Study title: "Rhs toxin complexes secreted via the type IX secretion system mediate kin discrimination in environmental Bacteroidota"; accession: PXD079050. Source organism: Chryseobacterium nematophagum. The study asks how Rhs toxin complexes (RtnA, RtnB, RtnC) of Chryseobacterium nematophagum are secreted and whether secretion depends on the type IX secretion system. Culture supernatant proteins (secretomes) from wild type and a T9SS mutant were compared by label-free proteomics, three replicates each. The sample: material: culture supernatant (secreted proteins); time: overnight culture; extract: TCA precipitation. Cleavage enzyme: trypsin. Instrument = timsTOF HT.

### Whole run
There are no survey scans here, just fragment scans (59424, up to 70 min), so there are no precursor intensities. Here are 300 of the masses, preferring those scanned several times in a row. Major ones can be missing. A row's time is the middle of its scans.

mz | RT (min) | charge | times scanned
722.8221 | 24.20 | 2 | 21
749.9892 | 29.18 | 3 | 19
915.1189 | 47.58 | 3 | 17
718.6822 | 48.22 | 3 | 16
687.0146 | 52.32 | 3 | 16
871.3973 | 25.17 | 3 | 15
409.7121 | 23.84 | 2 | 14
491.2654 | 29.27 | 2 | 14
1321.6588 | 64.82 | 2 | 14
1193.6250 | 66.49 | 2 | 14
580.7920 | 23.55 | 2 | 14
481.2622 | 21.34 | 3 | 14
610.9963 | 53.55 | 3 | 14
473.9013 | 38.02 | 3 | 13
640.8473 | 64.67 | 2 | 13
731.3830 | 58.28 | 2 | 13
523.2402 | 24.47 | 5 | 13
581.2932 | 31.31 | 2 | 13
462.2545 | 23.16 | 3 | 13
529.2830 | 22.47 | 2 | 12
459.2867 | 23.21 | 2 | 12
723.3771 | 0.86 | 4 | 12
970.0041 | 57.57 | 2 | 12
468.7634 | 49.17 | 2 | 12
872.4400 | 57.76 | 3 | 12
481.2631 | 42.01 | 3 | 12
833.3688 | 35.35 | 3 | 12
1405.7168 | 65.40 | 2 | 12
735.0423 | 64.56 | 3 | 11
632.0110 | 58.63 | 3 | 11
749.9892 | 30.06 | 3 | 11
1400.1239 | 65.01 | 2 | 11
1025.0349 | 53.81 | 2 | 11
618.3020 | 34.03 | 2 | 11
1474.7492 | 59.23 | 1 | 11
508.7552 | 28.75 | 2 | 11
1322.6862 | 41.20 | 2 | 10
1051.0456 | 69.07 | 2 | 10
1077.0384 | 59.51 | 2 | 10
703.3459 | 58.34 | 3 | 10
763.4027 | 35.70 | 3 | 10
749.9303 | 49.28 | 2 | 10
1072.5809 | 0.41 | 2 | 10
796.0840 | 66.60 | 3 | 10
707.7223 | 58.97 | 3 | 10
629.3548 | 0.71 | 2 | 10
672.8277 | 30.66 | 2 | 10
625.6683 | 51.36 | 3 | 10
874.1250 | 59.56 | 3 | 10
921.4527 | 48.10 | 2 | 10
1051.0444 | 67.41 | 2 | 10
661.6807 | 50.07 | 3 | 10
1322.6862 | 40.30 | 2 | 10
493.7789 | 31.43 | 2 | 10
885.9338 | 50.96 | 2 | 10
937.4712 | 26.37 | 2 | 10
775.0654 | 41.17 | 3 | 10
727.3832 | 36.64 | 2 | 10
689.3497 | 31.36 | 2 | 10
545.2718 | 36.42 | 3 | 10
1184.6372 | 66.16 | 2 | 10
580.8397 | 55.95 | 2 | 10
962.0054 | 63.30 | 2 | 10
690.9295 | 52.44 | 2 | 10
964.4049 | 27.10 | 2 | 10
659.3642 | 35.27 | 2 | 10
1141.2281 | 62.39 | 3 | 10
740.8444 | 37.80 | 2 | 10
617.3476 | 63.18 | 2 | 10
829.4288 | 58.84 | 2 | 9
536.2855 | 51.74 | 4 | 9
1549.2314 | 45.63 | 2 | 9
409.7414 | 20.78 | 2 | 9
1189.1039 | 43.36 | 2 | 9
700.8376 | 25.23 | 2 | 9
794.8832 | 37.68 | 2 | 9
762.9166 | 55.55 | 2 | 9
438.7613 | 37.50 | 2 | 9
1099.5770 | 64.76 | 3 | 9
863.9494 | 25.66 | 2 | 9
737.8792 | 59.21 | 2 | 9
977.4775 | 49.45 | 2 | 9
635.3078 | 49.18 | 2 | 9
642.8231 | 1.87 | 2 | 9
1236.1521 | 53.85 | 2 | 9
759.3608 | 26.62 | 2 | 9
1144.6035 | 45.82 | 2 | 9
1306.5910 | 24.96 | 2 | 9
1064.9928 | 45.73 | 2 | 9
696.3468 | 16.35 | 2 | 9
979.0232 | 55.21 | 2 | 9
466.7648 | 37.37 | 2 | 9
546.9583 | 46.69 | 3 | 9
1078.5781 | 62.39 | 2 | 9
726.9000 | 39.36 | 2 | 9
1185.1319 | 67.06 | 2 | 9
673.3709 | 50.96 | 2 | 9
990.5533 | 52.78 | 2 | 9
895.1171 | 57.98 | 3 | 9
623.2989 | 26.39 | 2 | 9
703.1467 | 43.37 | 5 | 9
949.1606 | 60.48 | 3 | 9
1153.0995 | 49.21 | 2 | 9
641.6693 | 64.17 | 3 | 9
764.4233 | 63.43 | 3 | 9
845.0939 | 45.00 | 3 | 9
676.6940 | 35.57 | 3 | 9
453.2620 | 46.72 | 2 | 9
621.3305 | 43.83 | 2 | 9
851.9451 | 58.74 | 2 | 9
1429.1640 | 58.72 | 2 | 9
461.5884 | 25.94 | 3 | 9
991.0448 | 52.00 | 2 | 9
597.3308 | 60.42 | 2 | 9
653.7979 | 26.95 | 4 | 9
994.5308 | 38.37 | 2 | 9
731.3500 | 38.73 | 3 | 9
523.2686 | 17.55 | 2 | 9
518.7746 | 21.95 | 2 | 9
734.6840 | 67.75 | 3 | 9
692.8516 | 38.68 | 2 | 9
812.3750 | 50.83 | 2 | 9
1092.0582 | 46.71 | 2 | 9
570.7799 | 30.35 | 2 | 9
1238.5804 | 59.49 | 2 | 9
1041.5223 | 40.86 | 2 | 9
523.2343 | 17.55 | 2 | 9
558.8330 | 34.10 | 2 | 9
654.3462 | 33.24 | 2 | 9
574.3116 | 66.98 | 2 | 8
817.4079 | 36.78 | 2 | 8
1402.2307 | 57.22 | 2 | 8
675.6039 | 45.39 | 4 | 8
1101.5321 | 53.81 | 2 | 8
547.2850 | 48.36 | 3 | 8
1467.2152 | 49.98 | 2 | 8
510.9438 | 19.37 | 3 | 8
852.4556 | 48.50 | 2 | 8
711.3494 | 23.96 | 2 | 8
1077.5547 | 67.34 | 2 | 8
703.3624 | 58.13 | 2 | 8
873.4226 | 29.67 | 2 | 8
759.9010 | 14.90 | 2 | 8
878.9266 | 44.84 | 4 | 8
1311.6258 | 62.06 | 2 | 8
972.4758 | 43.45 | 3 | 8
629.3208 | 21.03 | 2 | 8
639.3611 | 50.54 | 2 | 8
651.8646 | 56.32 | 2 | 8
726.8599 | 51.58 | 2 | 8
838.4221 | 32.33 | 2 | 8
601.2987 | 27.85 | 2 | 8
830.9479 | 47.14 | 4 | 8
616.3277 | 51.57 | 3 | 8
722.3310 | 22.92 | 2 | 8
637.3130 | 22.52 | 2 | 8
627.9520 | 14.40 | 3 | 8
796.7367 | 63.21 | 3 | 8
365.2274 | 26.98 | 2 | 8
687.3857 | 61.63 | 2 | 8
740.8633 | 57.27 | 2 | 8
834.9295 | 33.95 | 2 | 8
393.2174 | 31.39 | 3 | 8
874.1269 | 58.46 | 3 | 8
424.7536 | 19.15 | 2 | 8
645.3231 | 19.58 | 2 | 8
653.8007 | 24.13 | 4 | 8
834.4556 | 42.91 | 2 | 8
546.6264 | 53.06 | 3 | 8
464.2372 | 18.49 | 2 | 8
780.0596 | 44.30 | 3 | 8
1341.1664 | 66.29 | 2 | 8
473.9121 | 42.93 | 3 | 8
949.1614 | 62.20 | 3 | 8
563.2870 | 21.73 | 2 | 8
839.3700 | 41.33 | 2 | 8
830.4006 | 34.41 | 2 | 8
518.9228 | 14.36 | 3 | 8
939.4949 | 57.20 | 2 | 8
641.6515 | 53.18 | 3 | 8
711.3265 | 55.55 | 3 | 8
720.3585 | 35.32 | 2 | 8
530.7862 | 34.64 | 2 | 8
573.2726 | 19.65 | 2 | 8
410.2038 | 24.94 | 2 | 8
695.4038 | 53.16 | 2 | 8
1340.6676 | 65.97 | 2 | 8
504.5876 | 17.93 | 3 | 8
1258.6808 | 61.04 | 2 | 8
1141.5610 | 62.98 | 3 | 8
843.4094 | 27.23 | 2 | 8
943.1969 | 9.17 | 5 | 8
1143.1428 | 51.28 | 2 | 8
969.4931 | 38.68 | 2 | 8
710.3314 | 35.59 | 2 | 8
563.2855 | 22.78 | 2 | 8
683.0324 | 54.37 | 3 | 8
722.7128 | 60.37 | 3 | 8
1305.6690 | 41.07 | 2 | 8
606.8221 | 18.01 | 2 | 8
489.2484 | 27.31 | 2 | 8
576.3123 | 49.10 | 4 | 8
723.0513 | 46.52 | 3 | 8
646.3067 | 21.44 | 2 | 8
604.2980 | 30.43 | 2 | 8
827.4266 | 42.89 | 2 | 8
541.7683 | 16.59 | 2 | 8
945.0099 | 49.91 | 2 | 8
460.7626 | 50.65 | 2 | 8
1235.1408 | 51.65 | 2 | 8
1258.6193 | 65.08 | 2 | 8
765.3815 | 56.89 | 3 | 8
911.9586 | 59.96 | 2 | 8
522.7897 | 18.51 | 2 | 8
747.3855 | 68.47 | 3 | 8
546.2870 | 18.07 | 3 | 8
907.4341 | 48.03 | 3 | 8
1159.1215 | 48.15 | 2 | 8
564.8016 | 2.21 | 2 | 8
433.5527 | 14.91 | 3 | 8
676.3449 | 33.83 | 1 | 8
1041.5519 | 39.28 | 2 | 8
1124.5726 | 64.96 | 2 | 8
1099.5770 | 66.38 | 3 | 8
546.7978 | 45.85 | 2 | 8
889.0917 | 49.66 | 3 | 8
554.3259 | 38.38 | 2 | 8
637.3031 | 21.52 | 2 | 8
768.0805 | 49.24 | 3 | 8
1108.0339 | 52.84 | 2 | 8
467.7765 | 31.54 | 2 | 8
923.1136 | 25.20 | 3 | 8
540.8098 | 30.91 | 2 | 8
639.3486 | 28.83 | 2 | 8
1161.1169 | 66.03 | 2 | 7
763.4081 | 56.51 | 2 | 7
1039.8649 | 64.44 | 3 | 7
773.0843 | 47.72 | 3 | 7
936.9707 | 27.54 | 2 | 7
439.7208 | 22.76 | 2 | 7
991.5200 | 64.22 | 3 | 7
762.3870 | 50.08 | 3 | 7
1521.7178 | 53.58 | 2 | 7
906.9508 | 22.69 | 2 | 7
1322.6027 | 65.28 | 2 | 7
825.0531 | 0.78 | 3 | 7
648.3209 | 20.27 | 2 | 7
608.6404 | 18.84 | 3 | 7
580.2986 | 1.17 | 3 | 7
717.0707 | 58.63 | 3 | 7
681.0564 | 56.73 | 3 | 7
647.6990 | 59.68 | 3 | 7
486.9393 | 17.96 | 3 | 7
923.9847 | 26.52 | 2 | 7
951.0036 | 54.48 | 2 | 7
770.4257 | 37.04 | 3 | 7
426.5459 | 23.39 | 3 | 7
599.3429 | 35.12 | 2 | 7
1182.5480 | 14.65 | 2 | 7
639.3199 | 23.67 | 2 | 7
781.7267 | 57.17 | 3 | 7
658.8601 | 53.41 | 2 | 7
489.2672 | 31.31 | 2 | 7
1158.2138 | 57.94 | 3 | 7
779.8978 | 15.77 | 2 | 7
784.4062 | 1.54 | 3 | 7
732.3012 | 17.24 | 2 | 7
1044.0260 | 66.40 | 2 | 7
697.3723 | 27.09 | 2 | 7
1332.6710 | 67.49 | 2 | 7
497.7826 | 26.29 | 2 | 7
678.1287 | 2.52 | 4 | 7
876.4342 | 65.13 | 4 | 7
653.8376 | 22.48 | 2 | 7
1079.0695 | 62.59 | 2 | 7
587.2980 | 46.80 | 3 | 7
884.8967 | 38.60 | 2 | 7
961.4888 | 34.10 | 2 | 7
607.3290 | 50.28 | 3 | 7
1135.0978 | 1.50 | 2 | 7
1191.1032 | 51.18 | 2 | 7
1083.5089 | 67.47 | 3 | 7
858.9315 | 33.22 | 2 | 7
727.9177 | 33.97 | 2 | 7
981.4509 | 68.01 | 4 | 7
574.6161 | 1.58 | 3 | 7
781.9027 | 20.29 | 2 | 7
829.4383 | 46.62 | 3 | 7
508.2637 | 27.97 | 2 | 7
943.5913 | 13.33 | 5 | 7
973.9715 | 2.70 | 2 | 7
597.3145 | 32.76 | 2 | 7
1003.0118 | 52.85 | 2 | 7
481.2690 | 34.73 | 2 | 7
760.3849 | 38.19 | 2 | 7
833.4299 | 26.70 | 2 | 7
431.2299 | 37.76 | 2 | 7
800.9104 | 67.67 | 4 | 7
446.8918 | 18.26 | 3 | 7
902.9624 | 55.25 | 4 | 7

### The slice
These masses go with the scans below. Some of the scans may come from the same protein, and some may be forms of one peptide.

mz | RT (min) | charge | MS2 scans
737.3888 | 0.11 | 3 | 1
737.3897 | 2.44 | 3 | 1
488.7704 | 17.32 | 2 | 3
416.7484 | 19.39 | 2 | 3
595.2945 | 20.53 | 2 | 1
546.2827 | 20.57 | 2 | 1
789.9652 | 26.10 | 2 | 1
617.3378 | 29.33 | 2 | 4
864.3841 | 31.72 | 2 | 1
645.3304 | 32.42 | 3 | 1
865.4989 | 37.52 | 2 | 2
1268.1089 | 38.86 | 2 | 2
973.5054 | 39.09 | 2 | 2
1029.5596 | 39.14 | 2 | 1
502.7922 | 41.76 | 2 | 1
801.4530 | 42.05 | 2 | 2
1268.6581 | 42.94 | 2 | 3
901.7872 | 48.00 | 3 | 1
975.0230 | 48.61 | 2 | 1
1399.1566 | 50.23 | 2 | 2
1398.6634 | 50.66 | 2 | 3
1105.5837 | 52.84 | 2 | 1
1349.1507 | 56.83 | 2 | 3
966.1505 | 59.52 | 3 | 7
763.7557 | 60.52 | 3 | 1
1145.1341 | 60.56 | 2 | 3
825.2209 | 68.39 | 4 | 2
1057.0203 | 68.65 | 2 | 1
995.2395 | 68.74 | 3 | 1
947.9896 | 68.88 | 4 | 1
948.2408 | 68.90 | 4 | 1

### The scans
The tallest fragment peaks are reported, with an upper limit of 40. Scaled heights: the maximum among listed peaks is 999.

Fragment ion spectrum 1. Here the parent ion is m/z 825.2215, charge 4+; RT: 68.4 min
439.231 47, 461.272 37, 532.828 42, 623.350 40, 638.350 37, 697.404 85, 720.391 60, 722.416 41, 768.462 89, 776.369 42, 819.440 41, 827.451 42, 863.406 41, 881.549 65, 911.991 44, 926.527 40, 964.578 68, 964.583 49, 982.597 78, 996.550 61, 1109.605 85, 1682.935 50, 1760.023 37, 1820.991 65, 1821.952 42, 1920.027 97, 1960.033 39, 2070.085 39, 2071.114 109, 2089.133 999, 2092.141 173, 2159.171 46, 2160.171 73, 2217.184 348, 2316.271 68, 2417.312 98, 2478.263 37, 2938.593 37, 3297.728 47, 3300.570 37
Fragment ions:
461.272 y4
697.404 y6 +HV
1821.952 y17
996.550 y19++ +AV
2089.133 y20 +P
2160.171 y21 +A
2217.184 y22 +G
2316.271 y23 +V
2417.312 y24 +T
768.462 b8
881.549 b9 +I
982.597 b10 +T
2071.114 y20-H2O
964.583 b10-H2O
439.231 internal-PAVNG
Peptide: VLLTVNGAITVGAPAVNGIAVEAEILDHVKADK 0.90
Source protein: Large ribosomal subunit protein bL21 (rplU, A0A3M7LDR0)

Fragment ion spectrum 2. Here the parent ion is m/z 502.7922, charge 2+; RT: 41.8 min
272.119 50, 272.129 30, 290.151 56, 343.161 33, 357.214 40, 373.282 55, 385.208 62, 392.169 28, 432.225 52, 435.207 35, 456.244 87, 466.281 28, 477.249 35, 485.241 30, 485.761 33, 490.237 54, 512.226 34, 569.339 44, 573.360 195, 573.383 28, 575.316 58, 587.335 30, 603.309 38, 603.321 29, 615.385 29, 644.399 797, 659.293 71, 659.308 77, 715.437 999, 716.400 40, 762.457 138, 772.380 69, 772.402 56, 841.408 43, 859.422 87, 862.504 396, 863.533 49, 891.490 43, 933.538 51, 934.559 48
Fragment ions:
373.282 y3 +LLK
573.360 y5 +AE
644.399 y6 +A
715.437 y7 +A
862.504 y8 +F
933.538 y9 +A
290.151 b3 +AAF
432.225 b5 +AA
343.161 internal-AAAE
385.208 internal-AAEL
Peptide: AAFAAAELLK 0.99
Source protein: Metal-dependent hydrolase (D1632_11690, A0A3M7L8F6)

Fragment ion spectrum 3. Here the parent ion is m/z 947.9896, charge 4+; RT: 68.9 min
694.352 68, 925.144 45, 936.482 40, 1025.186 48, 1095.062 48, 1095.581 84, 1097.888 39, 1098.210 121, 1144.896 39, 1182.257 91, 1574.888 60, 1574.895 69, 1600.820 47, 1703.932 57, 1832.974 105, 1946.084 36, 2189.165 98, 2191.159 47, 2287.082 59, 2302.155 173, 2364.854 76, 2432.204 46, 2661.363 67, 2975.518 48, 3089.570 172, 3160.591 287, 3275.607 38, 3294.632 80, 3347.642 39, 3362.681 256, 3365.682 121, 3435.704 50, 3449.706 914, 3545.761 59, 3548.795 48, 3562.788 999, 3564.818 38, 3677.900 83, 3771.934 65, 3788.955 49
Fragment ions:
694.352 y6
936.482 y8 +EI
1574.888 y14
1703.932 y15 +E
1832.974 y16 +E
1946.084 y17 +I
2189.165 y20 +GAD
1095.062 y20++
2432.204 y22 +NE
2661.363 y24 +TK
2975.518 y26 +WQ
3089.570 y27 +N
3160.591 y28 +A
1097.888 y29+++ +M
3362.681 y30 +A
3449.706 y31 +S
3562.788 y32 +L
1600.820 b14
3545.761 y32-NH3
3788.955 p
Peptide: LLLSAMANWQTKNEGADIEEANLIVKEIFVDSAR 0.90
Source protein: Large ribosomal subunit protein uL22 (rplV, A0A3M7TEQ5)

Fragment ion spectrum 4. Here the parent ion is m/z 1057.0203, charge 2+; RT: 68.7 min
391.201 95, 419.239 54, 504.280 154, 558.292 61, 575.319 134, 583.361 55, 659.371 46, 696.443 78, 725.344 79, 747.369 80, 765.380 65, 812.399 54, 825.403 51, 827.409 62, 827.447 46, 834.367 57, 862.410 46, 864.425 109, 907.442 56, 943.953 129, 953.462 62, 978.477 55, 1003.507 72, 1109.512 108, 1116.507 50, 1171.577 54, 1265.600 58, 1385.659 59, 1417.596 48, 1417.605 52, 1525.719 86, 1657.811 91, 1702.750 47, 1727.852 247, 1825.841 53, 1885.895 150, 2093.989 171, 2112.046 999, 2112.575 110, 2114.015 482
Fragment ions:
419.239 y3 +FPR
907.442 y7
978.477 y8 +A
1109.512 y9 +M
1265.600 y11 +GV
1885.895 y17
391.201 b3 +NIY
504.280 b4 +L
575.319 b5 +A
747.369 b7 +GD
558.292 b5-NH3
Peptide: NIYLAGDTGVMADMELFPR 0.99
Source protein: Metal-dependent hydrolase (D1632_11690, A0A3M7L8F6)
Probable co-eluting peptide: ILALWVDDAYQAFEETTK [z=2] - b6 696.443, y7 825.403, y8 953.462, y12 1417.605

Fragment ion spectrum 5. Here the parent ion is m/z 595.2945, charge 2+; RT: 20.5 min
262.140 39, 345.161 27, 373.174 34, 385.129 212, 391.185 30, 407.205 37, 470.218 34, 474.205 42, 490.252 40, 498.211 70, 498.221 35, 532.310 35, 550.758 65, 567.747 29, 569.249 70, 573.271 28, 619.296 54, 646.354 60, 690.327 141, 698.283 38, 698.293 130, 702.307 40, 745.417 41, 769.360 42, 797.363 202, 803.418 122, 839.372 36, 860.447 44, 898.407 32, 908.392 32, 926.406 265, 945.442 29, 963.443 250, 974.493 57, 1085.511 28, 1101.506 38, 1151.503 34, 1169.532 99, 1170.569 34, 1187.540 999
Fragment ions:
532.310 y6
646.354 y7 +N
745.417 y8 +V
860.447 y9 +D
974.493 y10 +N
Peptide: NTNDVNLGGSAK 0.90
Source protein: Metal-dependent hydrolase (D1632_11690, A0A3M7L8F6)

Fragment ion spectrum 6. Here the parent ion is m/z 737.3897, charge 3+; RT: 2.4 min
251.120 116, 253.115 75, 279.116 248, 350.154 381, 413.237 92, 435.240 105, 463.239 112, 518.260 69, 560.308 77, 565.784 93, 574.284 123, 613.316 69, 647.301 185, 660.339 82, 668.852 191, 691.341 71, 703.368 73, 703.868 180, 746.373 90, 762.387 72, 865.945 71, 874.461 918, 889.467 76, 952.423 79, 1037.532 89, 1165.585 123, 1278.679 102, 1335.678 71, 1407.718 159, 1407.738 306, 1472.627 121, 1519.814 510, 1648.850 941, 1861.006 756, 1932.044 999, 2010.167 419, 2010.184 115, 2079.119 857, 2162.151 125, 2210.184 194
Fragment ions:
518.260 y4
647.301 y5 +E
746.373 y6 +V
874.461 y7 +K
1037.532 y8 +Y
1165.585 y9 +Q
1278.679 y10 +L
1335.678 y11 +G
703.868 y12++ +A
1519.814 y13 +I
1648.850 y14 +E
1861.006 y16 +IV
1932.044 y17 +A
2079.119 y18 +F
279.116 b2 +MF
350.154 b3 +A
463.239 b4 +I
691.341 b6 +VE
574.284 y9-H2O++
865.945 y15-NH3++
251.120 a2
435.240 a4
413.237 internal-AIVE
Peptide: MFAIVEIAGLQYKVEQDQK 0.99
Source protein: Large ribosomal subunit protein bL21 (rplU, A0A3M7LDR0)

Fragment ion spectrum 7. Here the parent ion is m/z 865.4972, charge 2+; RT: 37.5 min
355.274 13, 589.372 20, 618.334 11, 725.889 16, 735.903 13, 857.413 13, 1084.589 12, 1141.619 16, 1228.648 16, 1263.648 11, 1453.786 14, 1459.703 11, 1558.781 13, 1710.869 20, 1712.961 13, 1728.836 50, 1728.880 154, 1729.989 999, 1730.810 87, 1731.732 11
Fragment ions:
618.334 y5
1084.589 y9
1141.619 y10 +G
1228.648 y11 +S
355.274 b3 +KLI
589.372 b5 +FS
735.903 b13++
1453.786 b13-NH3
1729.989 p
Peptide: KLIFSGPQLQEQTIK 0.90
Source protein: Phosphoenolpyruvate carboxykinase (ATP) (pckA, A0A3M7LHN1)

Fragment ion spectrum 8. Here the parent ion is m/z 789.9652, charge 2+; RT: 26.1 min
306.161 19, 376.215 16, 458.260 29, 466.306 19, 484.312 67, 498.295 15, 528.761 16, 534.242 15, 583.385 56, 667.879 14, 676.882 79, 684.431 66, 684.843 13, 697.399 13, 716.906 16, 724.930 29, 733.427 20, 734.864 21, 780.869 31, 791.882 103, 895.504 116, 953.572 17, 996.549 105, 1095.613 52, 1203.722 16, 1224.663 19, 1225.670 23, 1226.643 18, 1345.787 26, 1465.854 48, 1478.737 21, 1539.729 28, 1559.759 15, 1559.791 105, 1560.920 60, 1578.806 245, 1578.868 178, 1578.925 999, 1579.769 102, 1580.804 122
Fragment ions:
376.215 y4
697.399 y7 +AHI
895.504 y9 +PT
996.549 y10 +T
1095.613 y11 +V
1224.663 y12 +E
676.882 y13++ +K
1465.854 y14 +L
733.427 y14++
484.312 b4
583.385 b5 +V
684.431 b6 +T
953.572 b9 +PTA
1203.722 b11 +HI
1345.787 b13 +AA
716.906 b14++ +S
667.879 y13-H2O++
466.306 b4-H2O
1578.925 p
458.260 internal-KEVT
1225.670 y12 13C
Peptide: LLKEVTPTAHIAASK 0.99
Source protein: Gliding motility-associated C-terminal domain-containing protein (D1632_13400, A0A3M7L9A1)

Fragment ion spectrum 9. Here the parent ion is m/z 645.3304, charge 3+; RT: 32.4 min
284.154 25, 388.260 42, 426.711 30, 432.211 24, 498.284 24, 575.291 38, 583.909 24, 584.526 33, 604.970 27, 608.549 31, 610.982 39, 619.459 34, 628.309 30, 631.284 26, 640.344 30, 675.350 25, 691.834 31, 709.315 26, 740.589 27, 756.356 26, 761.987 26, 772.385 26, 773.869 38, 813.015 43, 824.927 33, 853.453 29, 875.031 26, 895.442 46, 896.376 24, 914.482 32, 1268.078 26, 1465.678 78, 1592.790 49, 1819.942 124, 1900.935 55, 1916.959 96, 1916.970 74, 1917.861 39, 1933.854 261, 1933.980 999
Fragment ions:
388.260 y3 +IQK
675.350 y11++
1592.790 y13 +KD
853.453 y14++ +L
1819.942 y15 +N
575.291 b10++
773.869 b13++ +SYF
691.834 b12-NH3++
1933.980 p
Peptide: NNLKDEHGLQSYFIQK 0.90
Source protein: beta-N-acetylhexosaminidase (D1631_12920, A0A3M7TGW7)

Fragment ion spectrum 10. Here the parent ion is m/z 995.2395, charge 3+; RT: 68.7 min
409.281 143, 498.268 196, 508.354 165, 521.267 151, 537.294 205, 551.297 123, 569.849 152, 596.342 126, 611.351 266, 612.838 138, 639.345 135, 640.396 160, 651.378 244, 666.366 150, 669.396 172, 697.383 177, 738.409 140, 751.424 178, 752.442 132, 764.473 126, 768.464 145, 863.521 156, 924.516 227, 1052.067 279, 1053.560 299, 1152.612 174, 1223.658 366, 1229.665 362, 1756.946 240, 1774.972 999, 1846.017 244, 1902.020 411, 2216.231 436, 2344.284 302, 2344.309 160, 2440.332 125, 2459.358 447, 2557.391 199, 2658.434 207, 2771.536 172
Against scan 1, this peptide measures about 314.16 Da lighter. The peaks in common include that scan's b8. Shifted by that mass: that scan's y20 to 1774.972 (y17 here), y21 to 1846.017 (y18 here).
Fragment ions:
498.268 y4
611.351 y5 +L
924.516 y8 +AEI
1053.560 y9 +E
1152.612 y10 +V
1223.658 y11 +A
697.383 y13++ +GI
1774.972 y17
1846.017 y18 +A
1052.067 y21++ +TVG
2216.231 y22 +I
2344.284 y24 +GA
1229.665 y25++ +N
2557.391 y26 +V
2658.434 y27 +T
2771.536 y28 +L
640.396 b6
768.464 b8 +GA
1756.946 y17-H2O
2440.332 y25-H2O
409.281 b4-H2O
508.354 b5-H2O
751.424 b8-NH3
863.521 b9-H2O
Peptide: VLLTVNGAITVGAPAVNGIAVEAEILDHVK 0.99
Source protein: Large ribosomal subunit protein bL21 (rplU, A0A3M7LDR0)

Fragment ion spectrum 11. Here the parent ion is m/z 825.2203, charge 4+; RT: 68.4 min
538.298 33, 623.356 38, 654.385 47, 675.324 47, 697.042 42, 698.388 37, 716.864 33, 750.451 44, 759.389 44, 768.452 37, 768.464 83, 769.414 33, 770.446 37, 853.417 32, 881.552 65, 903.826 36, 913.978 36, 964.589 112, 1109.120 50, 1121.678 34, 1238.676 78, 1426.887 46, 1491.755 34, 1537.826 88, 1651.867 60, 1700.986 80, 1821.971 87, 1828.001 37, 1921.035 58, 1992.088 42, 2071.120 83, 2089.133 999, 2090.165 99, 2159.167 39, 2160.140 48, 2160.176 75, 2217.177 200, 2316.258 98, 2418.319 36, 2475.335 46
The same precursor as scan 1 and at about the same time. Recurring here: scan 1's b8, b9, y17, y20, y21, y22 and y23.
Fragment ions:
1238.676 y11
1537.826 y14 +AVE
769.414 y14++
1821.971 y17 +NGI
1921.035 y18 +V
1992.088 y19 +A
2089.133 y20 +P
697.042 y20+++
2160.176 y21 +A
2217.177 y22 +G
2316.258 y23 +V
768.464 b8
881.552 b9 +I
2071.120 y20-H2O
750.451 b8-H2O
964.589 b10-H2O
1121.678 b12-NH3
Peptide: VLLTVNGAITVGAPAVNGIAVEAEILDHVKADK 0.90
Source protein: Large ribosomal subunit protein bL21 (rplU, A0A3M7LDR0)

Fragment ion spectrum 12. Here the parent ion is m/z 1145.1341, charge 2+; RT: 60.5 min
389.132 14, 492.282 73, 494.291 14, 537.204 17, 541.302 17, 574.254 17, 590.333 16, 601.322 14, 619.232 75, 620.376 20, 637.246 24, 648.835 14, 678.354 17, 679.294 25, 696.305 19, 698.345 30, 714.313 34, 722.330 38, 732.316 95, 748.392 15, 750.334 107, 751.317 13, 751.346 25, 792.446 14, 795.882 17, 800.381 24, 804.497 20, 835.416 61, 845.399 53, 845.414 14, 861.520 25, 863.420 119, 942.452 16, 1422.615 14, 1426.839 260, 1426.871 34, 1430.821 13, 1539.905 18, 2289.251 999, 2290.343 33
Fragment ions:
492.282 y4
620.376 y5 +K
804.497 y7 +AL
861.520 y8 +G
1426.839 y14
389.132 b4
637.246 b6 +FT
750.334 b7 +L
863.420 b8 +I
619.232 b6-H2O
732.316 b7-H2O
845.399 b8-H2O
942.452 b9-H2O
835.416 a8
2289.251 p
Peptide: SADDFTLIPIINAGGALKPFTK 0.90
Source protein: T9SS C-terminal target domain-containing protein (D1632_15845, A0A3M7L9A0)

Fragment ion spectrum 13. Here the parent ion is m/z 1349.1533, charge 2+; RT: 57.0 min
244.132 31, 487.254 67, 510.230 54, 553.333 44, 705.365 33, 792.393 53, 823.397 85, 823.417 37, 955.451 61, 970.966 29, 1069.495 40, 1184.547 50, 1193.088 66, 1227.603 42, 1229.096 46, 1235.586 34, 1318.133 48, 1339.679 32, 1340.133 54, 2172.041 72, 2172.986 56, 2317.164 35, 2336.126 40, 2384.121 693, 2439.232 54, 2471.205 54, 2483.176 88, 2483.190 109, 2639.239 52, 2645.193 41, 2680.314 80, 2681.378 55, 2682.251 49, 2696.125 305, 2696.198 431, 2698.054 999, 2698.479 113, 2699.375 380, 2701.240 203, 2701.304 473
Fragment ions:
487.254 y4
705.365 y6 +FA
792.393 y7 +S
955.451 y8 +Y
1069.495 y9 +N
2172.986 y19
2384.121 y21 +PN
2483.190 y22 +V
823.397 b8
1235.586 b12
1340.133 p-H2O++
510.230 internal-PNPSN
Peptide: DVVPNPSNPSEVFFVNYSFAPNEK 0.90
Source protein: T9SS C-terminal target domain-containing protein (D1632_15845, A0A3M7L9A0)

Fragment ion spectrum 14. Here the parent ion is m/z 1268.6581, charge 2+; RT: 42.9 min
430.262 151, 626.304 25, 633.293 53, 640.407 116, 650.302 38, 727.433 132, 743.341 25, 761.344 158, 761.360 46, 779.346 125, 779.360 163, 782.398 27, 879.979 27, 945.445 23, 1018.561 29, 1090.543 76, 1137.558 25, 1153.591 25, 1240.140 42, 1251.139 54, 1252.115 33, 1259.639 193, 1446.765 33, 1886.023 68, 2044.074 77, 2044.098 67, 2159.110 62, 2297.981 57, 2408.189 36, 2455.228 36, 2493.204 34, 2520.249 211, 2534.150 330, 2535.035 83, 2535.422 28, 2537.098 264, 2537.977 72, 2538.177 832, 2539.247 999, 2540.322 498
Fragment ions:
430.262 y4
640.407 y6 +PI
727.433 y7 +S
1018.561 y9 +YQ
1446.765 y13
1886.023 y17
2044.074 y19 +GT
2159.110 y20 +D
779.360 b7
1090.543 b10 +PTI
633.293 b6-H2O
761.344 b7-H2O
1259.639 p-H2O++
Peptide: YTIDGTQPTINSQVYQSPIPVSK 0.90
Source protein: beta-N-acetylhexosaminidase (D1631_12920, A0A3M7TGW7)

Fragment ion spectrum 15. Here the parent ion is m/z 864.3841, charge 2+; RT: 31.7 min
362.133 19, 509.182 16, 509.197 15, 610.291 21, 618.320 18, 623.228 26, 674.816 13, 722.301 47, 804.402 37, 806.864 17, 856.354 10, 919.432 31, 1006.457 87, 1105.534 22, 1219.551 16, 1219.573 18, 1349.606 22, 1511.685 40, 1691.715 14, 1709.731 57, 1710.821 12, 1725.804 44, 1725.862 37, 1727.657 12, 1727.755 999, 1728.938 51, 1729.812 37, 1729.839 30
Fragment ions:
618.320 y5
804.402 y6 +W
919.432 y7 +D
1006.457 y8 +S
1105.534 y9 +V
1219.573 y10 +N
610.291 y10++
674.816 y11++ +E
1511.685 y12 +Y
806.864 y13++ +T
509.182 b4
623.228 b5 +N
722.301 b6 +V
362.133 b3-H2O
1727.755 p
Peptide: DTYENVSDWEDKAR 0.99
Source protein: Phosphoenolpyruvate carboxykinase (ATP) (pckA, A0A3M7LHN1)

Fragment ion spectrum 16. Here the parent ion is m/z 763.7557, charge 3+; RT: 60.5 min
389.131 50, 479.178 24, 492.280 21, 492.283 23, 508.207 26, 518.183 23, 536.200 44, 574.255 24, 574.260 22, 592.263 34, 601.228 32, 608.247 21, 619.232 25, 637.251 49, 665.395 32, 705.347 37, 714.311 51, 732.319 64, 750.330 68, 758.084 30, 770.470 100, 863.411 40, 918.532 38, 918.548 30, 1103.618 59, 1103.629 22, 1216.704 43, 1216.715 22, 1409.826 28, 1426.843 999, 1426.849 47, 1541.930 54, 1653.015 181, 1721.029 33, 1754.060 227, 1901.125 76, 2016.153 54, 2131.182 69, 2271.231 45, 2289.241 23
The same neutral mass as scan 12, in a different charge state and at about the same time. The peaks in common include that scan's b4, b6, b7, b8, y4 and y14.
Fragment ions:
492.283 y4
918.548 y9
1103.618 y11 +NA
1216.704 y12 +I
665.395 y13++ +I
1426.843 y14 +P
770.470 y15++ +I
1653.015 y16 +L
1754.060 y17 +T
1901.125 y18 +F
2016.153 y19 +D
2131.182 y20 +D
389.131 b4
536.200 b5 +F
637.251 b6 +T
750.330 b7 +L
863.411 b8 +I
1409.826 y14-NH3
518.183 b5-H2O
619.232 b6-H2O
732.319 b7-H2O
508.207 a5
758.084 p-NH3+++
2289.241 p
479.178 internal-DDFT
Peptide: SADDFTLIPIINAGGALKPFTK 0.99
Source protein: T9SS C-terminal target domain-containing protein (D1632_15845, A0A3M7L9A0)

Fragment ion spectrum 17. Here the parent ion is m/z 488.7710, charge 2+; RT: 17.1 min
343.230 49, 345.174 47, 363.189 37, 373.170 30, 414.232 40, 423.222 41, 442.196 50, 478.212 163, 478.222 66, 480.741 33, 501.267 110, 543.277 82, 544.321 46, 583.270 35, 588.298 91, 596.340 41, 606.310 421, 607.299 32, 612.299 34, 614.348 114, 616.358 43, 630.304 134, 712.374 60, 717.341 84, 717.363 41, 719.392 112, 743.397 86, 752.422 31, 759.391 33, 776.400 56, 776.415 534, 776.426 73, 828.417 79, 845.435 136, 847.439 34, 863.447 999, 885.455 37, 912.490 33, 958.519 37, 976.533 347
Fragment ions:
363.189 y3 +ESK
478.212 y4 +D
606.310 y5 +K
719.392 y6 +I
776.415 y7 +G
863.447 y8 +S
614.348 b6
743.397 b7 +E
345.174 y3-H2O
588.298 y5-H2O
759.391 y7-NH3
845.435 y8-H2O
423.222 y8-H2O++
596.340 b6-H2O
976.533 p
373.170 internal-KDE
414.232 internal-GIKD
Peptide: LSGIKDESK 0.99
Source protein: T9SS C-terminal target domain-containing protein (D1632_15845, A0A3M7L9A0)

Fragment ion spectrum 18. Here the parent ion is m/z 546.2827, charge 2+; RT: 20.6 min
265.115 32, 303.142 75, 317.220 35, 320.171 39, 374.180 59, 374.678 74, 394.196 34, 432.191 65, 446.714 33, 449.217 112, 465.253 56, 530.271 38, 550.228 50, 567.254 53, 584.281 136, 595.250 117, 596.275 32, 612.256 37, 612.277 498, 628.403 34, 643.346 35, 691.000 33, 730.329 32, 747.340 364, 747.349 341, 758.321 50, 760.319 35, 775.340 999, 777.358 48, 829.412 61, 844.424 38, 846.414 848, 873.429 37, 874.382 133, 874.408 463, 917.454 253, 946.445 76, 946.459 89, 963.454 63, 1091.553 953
Fragment ions:
317.220 y3 +VAK
643.346 y5 +YY
320.171 b2 +YR
449.217 b3 +E
612.277 b4 +Y
775.340 b5 +Y
874.408 b6 +V
303.142 b2-NH3
432.191 b3-NH3
595.250 b4-NH3
584.281 a4
747.349 a5
846.414 a6
1091.553 p
Peptide: YREYYVAK 0.99
Source protein: DUF5683 domain-containing protein (D1632_14625, A0A3M7LBA7)

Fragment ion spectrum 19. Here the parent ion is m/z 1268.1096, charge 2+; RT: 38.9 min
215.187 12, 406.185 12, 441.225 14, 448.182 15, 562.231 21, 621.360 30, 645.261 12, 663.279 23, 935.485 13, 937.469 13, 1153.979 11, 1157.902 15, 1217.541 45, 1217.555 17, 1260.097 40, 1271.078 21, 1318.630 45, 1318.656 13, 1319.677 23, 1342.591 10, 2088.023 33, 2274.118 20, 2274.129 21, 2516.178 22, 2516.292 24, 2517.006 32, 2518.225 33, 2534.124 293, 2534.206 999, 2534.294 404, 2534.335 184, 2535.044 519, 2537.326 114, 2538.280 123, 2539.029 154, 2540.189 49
Fragment ions:
621.360 y5
935.485 y9
1318.656 y13
2088.023 y21
2274.129 y23 +SV
448.182 b4
562.231 b5 +N
663.279 b6 +T
1217.541 b12
645.261 b6-H2O
Peptide: TC[Carbamidomethyl]SVNTPTGN[Deamidated]AIPTANAGADYTIPK 0.80
Source protein: T9SS C-terminal target domain-containing protein (D1632_11050, A0A3M7LD22), if the peptide is right

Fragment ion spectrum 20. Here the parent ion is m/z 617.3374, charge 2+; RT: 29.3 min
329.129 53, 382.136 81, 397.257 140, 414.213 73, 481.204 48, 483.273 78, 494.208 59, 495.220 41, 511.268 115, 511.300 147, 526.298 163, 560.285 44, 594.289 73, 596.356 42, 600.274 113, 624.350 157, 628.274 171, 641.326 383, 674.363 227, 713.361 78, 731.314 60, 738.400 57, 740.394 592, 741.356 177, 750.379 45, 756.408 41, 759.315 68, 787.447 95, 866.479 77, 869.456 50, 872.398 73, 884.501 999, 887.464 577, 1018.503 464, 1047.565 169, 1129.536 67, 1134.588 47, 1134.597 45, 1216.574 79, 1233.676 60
Fragment ions:
511.300 y4
674.363 y5 +Y
787.447 y6 +I
884.501 y7 +P
1047.565 y8 +Y
1134.597 y9 +S
414.213 internal-IYH
511.268 internal-PIYH
624.350 internal-PIYHI
738.400 internal-PIYHIN
Peptide: VSYPIYHINK 0.99
Source protein: Phosphoenolpyruvate carboxykinase (ATP) (pckA, A0A3M7LHN1)

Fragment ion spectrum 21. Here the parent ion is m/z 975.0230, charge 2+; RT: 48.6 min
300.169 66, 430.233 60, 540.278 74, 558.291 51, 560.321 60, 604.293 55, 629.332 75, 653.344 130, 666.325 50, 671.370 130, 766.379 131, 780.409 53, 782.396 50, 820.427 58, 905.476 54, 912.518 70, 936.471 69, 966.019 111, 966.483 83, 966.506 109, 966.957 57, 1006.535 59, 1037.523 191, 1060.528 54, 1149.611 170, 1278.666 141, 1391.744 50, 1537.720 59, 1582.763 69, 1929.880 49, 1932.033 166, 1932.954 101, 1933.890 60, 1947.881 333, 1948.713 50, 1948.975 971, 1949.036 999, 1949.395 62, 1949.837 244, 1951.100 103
Fragment ions:
766.379 y8
936.471 y10 +GI
1037.523 y11 +T
1278.666 y13 +QI
1391.744 y14 +I
430.233 b4
558.291 b5 +Q
671.370 b6 +I
912.518 b8 +QI
540.278 b5-H2O
782.396 b7-NH3
966.019 p-H2O++
966.506 p-NH3++
1949.036 p
Peptide: QSLTQIQITGITGFEGGAK 0.90
Source protein: Large ribosomal subunit protein bL21 (rplU, A0A3M7LDR0)

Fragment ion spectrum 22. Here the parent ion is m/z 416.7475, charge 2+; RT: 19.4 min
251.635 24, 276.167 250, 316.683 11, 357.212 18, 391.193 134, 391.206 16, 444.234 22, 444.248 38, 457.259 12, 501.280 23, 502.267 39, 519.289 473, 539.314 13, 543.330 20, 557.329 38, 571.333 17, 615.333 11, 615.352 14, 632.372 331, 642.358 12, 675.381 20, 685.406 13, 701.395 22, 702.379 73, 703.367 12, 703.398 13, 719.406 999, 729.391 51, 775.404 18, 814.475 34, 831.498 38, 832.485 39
Fragment ions:
276.167 y2 +TR
391.193 y3 +D
519.289 y4 +K
632.372 y5 +L
719.406 y6 +S
557.329 b5
501.280 y4-H2O
502.267 y4-NH3
251.635 y4-NH3++
615.352 y5-NH3
701.395 y6-H2O
702.379 y6-NH3
539.314 b5-H2O
832.485 p
357.212 internal-LKD
444.248 internal-SLKD
Peptide: ISLKDTR 0.99
Source protein: Phosphoenolpyruvate carboxykinase (ATP) (pckA, A0A3M7LHN1)

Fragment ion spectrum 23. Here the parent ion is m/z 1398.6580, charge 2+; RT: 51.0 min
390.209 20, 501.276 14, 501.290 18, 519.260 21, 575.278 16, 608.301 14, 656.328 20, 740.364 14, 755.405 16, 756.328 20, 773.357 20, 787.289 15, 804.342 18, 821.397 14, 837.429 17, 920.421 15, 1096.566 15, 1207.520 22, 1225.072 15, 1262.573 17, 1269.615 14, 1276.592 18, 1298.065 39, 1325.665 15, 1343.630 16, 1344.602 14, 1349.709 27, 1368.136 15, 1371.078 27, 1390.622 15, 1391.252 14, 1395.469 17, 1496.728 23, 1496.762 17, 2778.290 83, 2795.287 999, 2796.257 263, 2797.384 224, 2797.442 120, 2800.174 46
Fragment ions:
390.209 y3 +NTR
519.260 y4 +E
656.328 b6
755.405 b7 +V
837.429 b8-NH3
Peptide: DALLENVVVNDGVSDYTDGSITENTR 0.60
Source protein: Phosphoenolpyruvate carboxykinase (ATP) (pckA, A0A3M7LHN1), if the peptide is right

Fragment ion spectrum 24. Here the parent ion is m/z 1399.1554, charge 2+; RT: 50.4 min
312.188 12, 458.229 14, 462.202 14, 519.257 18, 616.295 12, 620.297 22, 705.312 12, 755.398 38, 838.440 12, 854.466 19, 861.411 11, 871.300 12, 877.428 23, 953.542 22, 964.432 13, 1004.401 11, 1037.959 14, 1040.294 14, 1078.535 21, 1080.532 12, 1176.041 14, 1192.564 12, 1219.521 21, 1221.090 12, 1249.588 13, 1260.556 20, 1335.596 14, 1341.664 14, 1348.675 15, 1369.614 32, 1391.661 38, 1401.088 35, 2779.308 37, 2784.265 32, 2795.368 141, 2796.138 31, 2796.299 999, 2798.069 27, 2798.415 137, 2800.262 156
Fragment ions:
519.257 y4
620.297 y5 +T
877.428 y8 +GSI
1249.588 y23++
1341.664 y25++ +AL
755.398 b7
854.466 b8 +V
953.542 b9 +V
Peptide: DALLENVVVN[Deamidated]DGVSDYTDGSITENTR 0.70
Source protein: Phosphoenolpyruvate carboxykinase (ATP) (pckA, A0A3M7LHN1), if the peptide is right

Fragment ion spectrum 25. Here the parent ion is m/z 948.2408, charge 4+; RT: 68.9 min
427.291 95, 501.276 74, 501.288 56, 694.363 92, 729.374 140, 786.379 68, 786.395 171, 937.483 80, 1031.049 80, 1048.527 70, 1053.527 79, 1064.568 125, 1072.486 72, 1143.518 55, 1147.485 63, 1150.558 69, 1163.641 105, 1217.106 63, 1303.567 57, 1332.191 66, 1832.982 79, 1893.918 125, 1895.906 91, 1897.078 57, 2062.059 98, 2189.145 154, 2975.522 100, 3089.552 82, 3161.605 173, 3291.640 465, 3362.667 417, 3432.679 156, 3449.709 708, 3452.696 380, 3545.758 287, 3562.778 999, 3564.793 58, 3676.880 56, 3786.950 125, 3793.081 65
Fragment ions:
694.363 y6
1064.568 y9 +KEI
1163.641 y10 +V
1832.982 y16
1031.049 y18++ +DI
2189.145 y20 +GA
1217.106 y22++ +N[Deamidated]E
3161.605 y28
3676.880 y33
427.291 b4
3432.679 y31-H2O
3545.758 y32-H2O
Peptide: LLLSAMANWQTKN[Deamidated]EGADIEEANLIVKEIFVDSAR 0.45 / LLLSAMAN[Deamidated]WQTKNEGADIEEANLIVKEIFVDSAR 0.15 / LLLSAMANWQ[Deamidated]TKNEGADIEEANLIVKEIFVDSAR 0.15 / LLLSAMANWQTKNEGADIEEANLIVKEIFVDSAR as its M+1 isotope 0.05
Source protein: Large ribosomal subunit protein uL22 (rplV, A0A3M7TEQ5)

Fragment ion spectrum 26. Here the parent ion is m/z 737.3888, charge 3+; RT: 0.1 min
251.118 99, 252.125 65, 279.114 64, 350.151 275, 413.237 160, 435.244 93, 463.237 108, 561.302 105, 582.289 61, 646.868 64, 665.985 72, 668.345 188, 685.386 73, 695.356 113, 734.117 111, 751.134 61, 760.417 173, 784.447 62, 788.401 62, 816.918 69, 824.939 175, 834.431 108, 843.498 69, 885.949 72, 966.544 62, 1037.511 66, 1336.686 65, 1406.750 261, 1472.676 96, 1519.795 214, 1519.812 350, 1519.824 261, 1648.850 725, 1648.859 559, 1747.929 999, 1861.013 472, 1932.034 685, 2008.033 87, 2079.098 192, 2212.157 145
The same precursor as scan 6, but 2 min earlier. The peaks in common include scan 6's b3, b4, y8, y13, y14, y16, y17 and y18.
Fragment ions:
1037.511 y8
668.345 y11++ +GLQ
1406.750 y12 +A
1519.812 y13 +I
760.417 y13++
1648.850 y14 +E
824.939 y14++
1747.929 y15 +V
1861.013 y16 +I
1932.034 y17 +A
966.544 y17++
2079.098 y18 +F
279.114 b2 +MF
350.151 b3 +A
463.237 b4 +I
1336.686 b12
695.356 y12-NH3++
251.118 a2
435.244 a4
413.237 internal-AIVE
Peptide: MFAIVEIAGLQYKVEQDQK 0.99
Source protein: Large ribosomal subunit protein bL21 (rplU, A0A3M7LDR0)

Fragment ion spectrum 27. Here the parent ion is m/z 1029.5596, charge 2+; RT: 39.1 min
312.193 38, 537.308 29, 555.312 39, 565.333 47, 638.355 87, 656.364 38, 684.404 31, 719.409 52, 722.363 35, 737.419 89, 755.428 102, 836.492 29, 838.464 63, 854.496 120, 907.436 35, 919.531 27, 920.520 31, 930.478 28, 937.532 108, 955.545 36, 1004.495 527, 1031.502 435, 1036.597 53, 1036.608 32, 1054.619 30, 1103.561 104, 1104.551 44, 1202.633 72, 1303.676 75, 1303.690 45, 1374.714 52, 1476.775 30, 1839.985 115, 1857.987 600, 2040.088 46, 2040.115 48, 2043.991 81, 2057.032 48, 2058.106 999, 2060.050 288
Fragment ions:
722.363 y5
907.436 y7 +GQ
1004.495 y8 +P
1103.561 y9 +V
1202.633 y10 +V
1303.676 y11 +T
1374.714 y12 +A
1857.987 y17
755.428 b8
955.545 b10 +TV
1054.619 b11 +V
1839.985 y17-H2O
565.333 b6-H2O
737.419 b8-H2O
838.464 b9-H2O
937.532 b10-H2O
1036.608 b11-H2O
2058.106 p
312.193 internal-PLT
555.312 internal-PLTATA
Peptide: TVPLTATATVVPGQQYHFK 0.90
Source protein: Gliding motility-associated C-terminal domain-containing protein (D1632_13400, A0A3M7L9A1)

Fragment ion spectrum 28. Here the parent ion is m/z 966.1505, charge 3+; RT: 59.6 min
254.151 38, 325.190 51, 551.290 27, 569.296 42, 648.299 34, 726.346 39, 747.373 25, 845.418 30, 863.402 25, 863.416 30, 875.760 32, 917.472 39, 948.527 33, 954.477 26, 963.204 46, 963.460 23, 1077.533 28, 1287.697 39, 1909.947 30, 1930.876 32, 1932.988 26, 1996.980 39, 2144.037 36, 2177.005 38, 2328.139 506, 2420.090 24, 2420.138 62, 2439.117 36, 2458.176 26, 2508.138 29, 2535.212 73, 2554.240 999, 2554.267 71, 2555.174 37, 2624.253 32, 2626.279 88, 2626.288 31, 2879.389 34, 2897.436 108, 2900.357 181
Fragment ions:
726.346 y6
863.402 y7 +H
1077.533 y9 +TL
1909.947 y17
1996.980 y18 +S
2144.037 y19 +F
2328.139 y21 +PS
2554.240 y23 +PE
875.760 y24+++ +A
569.296 b6
254.151 b3-H2O
325.190 b4-H2O
551.290 b6-H2O
Peptide: GITAPEPSFSPAFGEAFLTLHPTMYSK 0.90
Source protein: Phosphoenolpyruvate carboxykinase (ATP) (pckA, A0A3M7LHN1)

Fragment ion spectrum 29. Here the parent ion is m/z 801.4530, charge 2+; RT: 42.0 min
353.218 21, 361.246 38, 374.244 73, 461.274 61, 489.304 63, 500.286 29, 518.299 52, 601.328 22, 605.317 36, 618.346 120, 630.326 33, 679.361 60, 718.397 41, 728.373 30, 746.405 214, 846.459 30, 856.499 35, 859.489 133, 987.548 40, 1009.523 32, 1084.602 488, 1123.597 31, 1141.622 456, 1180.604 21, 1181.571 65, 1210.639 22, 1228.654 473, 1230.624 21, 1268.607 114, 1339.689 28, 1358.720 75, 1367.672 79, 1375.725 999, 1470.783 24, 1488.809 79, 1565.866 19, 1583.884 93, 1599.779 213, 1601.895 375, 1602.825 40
Against scan 7, this peptide measures about 128.09 Da lighter. The peaks in common include scan 7's y5, y9, y10 and y11. Moved by the same mass: scan 7's b5 to 461.274 (b4 here).
Fragment ions:
361.246 y3 +TIK
489.304 y4 +Q
618.346 y5 +E
746.405 y6 +Q
859.489 y7 +L
987.548 y8 +Q
1084.602 y9 +P
1141.622 y10 +G
1228.654 y11 +S
1375.725 y12 +F
1488.809 y13 +I
374.244 b3 +LIF
461.274 b4 +S
518.299 b5 +G
856.499 b8 +PQL
1210.639 y11-H2O
679.361 y12-H2O++
1470.783 y13-H2O
500.286 b5-H2O
1601.895 p
Peptide: LIFSGPQLQEQTIK 0.99
Source protein: Phosphoenolpyruvate carboxykinase (ATP) (pckA, A0A3M7LHN1)

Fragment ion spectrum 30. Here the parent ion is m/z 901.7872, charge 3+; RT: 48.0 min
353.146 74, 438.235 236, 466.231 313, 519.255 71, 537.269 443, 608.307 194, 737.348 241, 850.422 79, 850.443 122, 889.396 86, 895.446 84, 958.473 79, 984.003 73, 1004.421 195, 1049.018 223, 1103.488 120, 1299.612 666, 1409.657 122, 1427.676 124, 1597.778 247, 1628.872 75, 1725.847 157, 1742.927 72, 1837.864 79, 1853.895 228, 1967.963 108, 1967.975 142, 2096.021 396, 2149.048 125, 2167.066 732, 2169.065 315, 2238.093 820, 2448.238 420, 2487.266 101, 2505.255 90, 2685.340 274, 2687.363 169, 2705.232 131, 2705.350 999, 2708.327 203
Fragment ions: nothing assigned
Peptide: not identified

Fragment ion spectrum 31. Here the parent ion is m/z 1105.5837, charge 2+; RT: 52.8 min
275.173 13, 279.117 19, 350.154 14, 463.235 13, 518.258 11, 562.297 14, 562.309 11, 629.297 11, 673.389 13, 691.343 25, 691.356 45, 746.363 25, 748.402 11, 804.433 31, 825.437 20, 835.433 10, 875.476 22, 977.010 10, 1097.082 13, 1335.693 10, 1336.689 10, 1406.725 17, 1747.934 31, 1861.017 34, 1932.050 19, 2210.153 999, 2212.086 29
The same neutral mass as scan 6, in a different charge state, but 50 min later. Shared peaks include that scan's b3, b4, b6, y4, y6, y11, y16 and y17.
Fragment ions:
275.173 y2 +QK
518.258 y4 +QD
746.363 y6 +VE
1335.693 y11
1406.725 y12 +A
1747.934 y15 +VEI
1861.017 y16 +I
1932.050 y17 +A
279.117 b2 +MF
350.154 b3 +A
463.235 b4 +I
562.309 b5 +V
691.343 b6 +E
804.433 b7 +I
875.476 b8 +A
1336.689 b12
629.297 y5-H2O
1097.082 p-NH3++
2210.153 p
Peptide: MFAIVEIAGLQYKVEQDQK 0.99
Source protein: Large ribosomal subunit protein bL21 (rplU, A0A3M7LDR0)

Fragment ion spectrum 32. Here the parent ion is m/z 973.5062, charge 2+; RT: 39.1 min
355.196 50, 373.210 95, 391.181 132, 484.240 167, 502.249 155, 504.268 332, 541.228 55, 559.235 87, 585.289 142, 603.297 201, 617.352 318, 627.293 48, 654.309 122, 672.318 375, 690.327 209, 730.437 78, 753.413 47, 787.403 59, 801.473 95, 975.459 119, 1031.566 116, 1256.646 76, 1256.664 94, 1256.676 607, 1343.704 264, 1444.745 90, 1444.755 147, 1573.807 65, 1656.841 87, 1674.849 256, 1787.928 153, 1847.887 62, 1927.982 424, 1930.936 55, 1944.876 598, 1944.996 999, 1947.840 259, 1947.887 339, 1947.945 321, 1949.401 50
Fragment ions:
391.181 y3 +DEK
504.268 y4 +I
617.352 y5 +I
730.437 y6 +I
801.473 y7 +A
1031.566 y9 +TE
1256.676 y11 +PQ
1343.704 y12 +S
1444.755 y13 +T
1573.807 y14 +E
787.403 y14++
1674.849 y15 +T
1787.928 y16 +I
373.210 b4
502.249 b5 +E
603.297 b6 +T
690.327 b7 +S
1656.841 y15-H2O
355.196 b4-H2O
484.240 b5-H2O
585.289 b6-H2O
672.318 b7-H2O
Peptide: SAITETSPQTEAIIIDEK 0.99
Source protein: T9SS C-terminal target domain-containing protein (D1632_15845, A0A3M7L9A0)

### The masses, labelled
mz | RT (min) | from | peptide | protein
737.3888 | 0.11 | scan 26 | MFAIVEIAGLQYKVEQDQK | rplU
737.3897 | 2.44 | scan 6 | MFAIVEIAGLQYKVEQDQK | rplU
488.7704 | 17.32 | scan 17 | LSGIKDESK | T9SS C-terminal target domain-containing protein (A0A3M7L9A0)
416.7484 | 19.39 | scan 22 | ISLKDTR | pckA
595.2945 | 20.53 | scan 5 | NTNDVNLGGSAK | Metal-dependent hydrolase (A0A3M7L8F6)
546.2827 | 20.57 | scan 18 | YREYYVAK | DUF5683 domain-containing protein (A0A3M7LBA7)
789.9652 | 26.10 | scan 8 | LLKEVTPTAHIAASK | Gliding motility-associated C-terminal domain-containing protein (A0A3M7L9A1)
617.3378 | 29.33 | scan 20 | VSYPIYHINK | pckA
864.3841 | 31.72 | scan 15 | DTYENVSDWEDKAR | pckA
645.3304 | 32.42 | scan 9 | NNLKDEHGLQSYFIQK | beta-N-acetylhexosaminidase (A0A3M7TGW7)
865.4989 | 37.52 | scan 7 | KLIFSGPQLQEQTIK | pckA
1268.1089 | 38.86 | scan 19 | TC[Carbamidomethyl]SVNTPTGN[Deamidated]AIPTANAGADYTIPK (uncertain) | T9SS C-terminal target domain-containing protein (A0A3M7LD22), if the peptide is right
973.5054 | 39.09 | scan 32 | SAITETSPQTEAIIIDEK | T9SS C-terminal target domain-containing protein (A0A3M7L9A0)
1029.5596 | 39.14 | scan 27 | TVPLTATATVVPGQQYHFK | Gliding motility-associated C-terminal domain-containing protein (A0A3M7L9A1)
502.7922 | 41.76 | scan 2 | AAFAAAELLK | Metal-dependent hydrolase (A0A3M7L8F6)
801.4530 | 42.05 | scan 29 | LIFSGPQLQEQTIK | pckA
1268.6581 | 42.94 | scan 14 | YTIDGTQPTINSQVYQSPIPVSK | beta-N-acetylhexosaminidase (A0A3M7TGW7)
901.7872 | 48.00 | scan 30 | not assigned | -
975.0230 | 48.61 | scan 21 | QSLTQIQITGITGFEGGAK | rplU
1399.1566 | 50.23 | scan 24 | DALLENVVVN[Deamidated]DGVSDYTDGSITENTR (uncertain) | pckA, if the peptide is right
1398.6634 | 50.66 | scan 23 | DALLENVVVNDGVSDYTDGSITENTR (uncertain) | pckA, if the peptide is right
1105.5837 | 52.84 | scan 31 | MFAIVEIAGLQYKVEQDQK | rplU
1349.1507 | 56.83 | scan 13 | DVVPNPSNPSEVFFVNYSFAPNEK | T9SS C-terminal target domain-containing protein (A0A3M7L9A0)
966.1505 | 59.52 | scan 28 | GITAPEPSFSPAFGEAFLTLHPTMYSK | pckA
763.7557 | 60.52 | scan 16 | SADDFTLIPIINAGGALKPFTK | T9SS C-terminal target domain-containing protein (A0A3M7L9A0)
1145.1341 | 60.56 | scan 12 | SADDFTLIPIINAGGALKPFTK | T9SS C-terminal target domain-containing protein (A0A3M7L9A0)
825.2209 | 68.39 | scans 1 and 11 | VLLTVNGAITVGAPAVNGIAVEAEILDHVKADK | rplU
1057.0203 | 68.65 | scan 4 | NIYLAGDTGVMADMELFPR | Metal-dependent hydrolase (A0A3M7L8F6)
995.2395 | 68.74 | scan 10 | VLLTVNGAITVGAPAVNGIAVEAEILDHVK | rplU
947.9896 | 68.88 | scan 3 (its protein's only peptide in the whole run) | LLLSAMANWQTKNEGADIEEANLIVKEIFVDSAR | rplV (rests on one peptide)
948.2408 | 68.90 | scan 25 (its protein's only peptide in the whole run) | LLLSAMANWQTKN[Deamidated]EGADIEEANLIVKEIFVDSAR (modification uncertain) | rplV (rests on one peptide)

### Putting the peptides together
- Scans 1, 6, 10, 11, 21, 26 and 31: 4 peptides of Large ribosomal subunit protein bL21 (rplU, A0A3M7LDR0). These scans cover residues 1-19, 38-70 and 90-108 of its 190 residues.
- Scans 2, 4 and 5: 3 peptides of Metal-dependent hydrolase (D1632_11690, A0A3M7L8F6). These scans cover residues 85-96, 134-152 and 175-184 of its 228 residues.
- Scans 7, 15, 20, 22, 28 and 29: 6 peptides of Phosphoenolpyruvate carboxykinase (ATP) (pckA, A0A3M7LHN1). These scans cover residues 328-337, 390-416, 443-449, 491-504 and 525-539 of its 539 residues. Scans 23 and 24 may belong here too.
- Scans 8 and 27: 2 peptides of Gliding motility-associated C-terminal domain-containing protein (D1632_13400, A0A3M7L9A1). These scans cover residues 262-280 and 475-489 of its 789 residues.
- Scans 9 and 14: 2 peptides of beta-N-acetylhexosaminidase (D1631_12920, A0A3M7TGW7). These scans cover residues 340-355 and 550-572 of its 751 residues.
- Scans 12, 13, 16, 17 and 32: 4 peptides of T9SS C-terminal target domain-containing protein (D1632_15845, A0A3M7L9A0). These scans cover residues 292-300, 368-391, 450-471 and 544-561 of its 741 residues.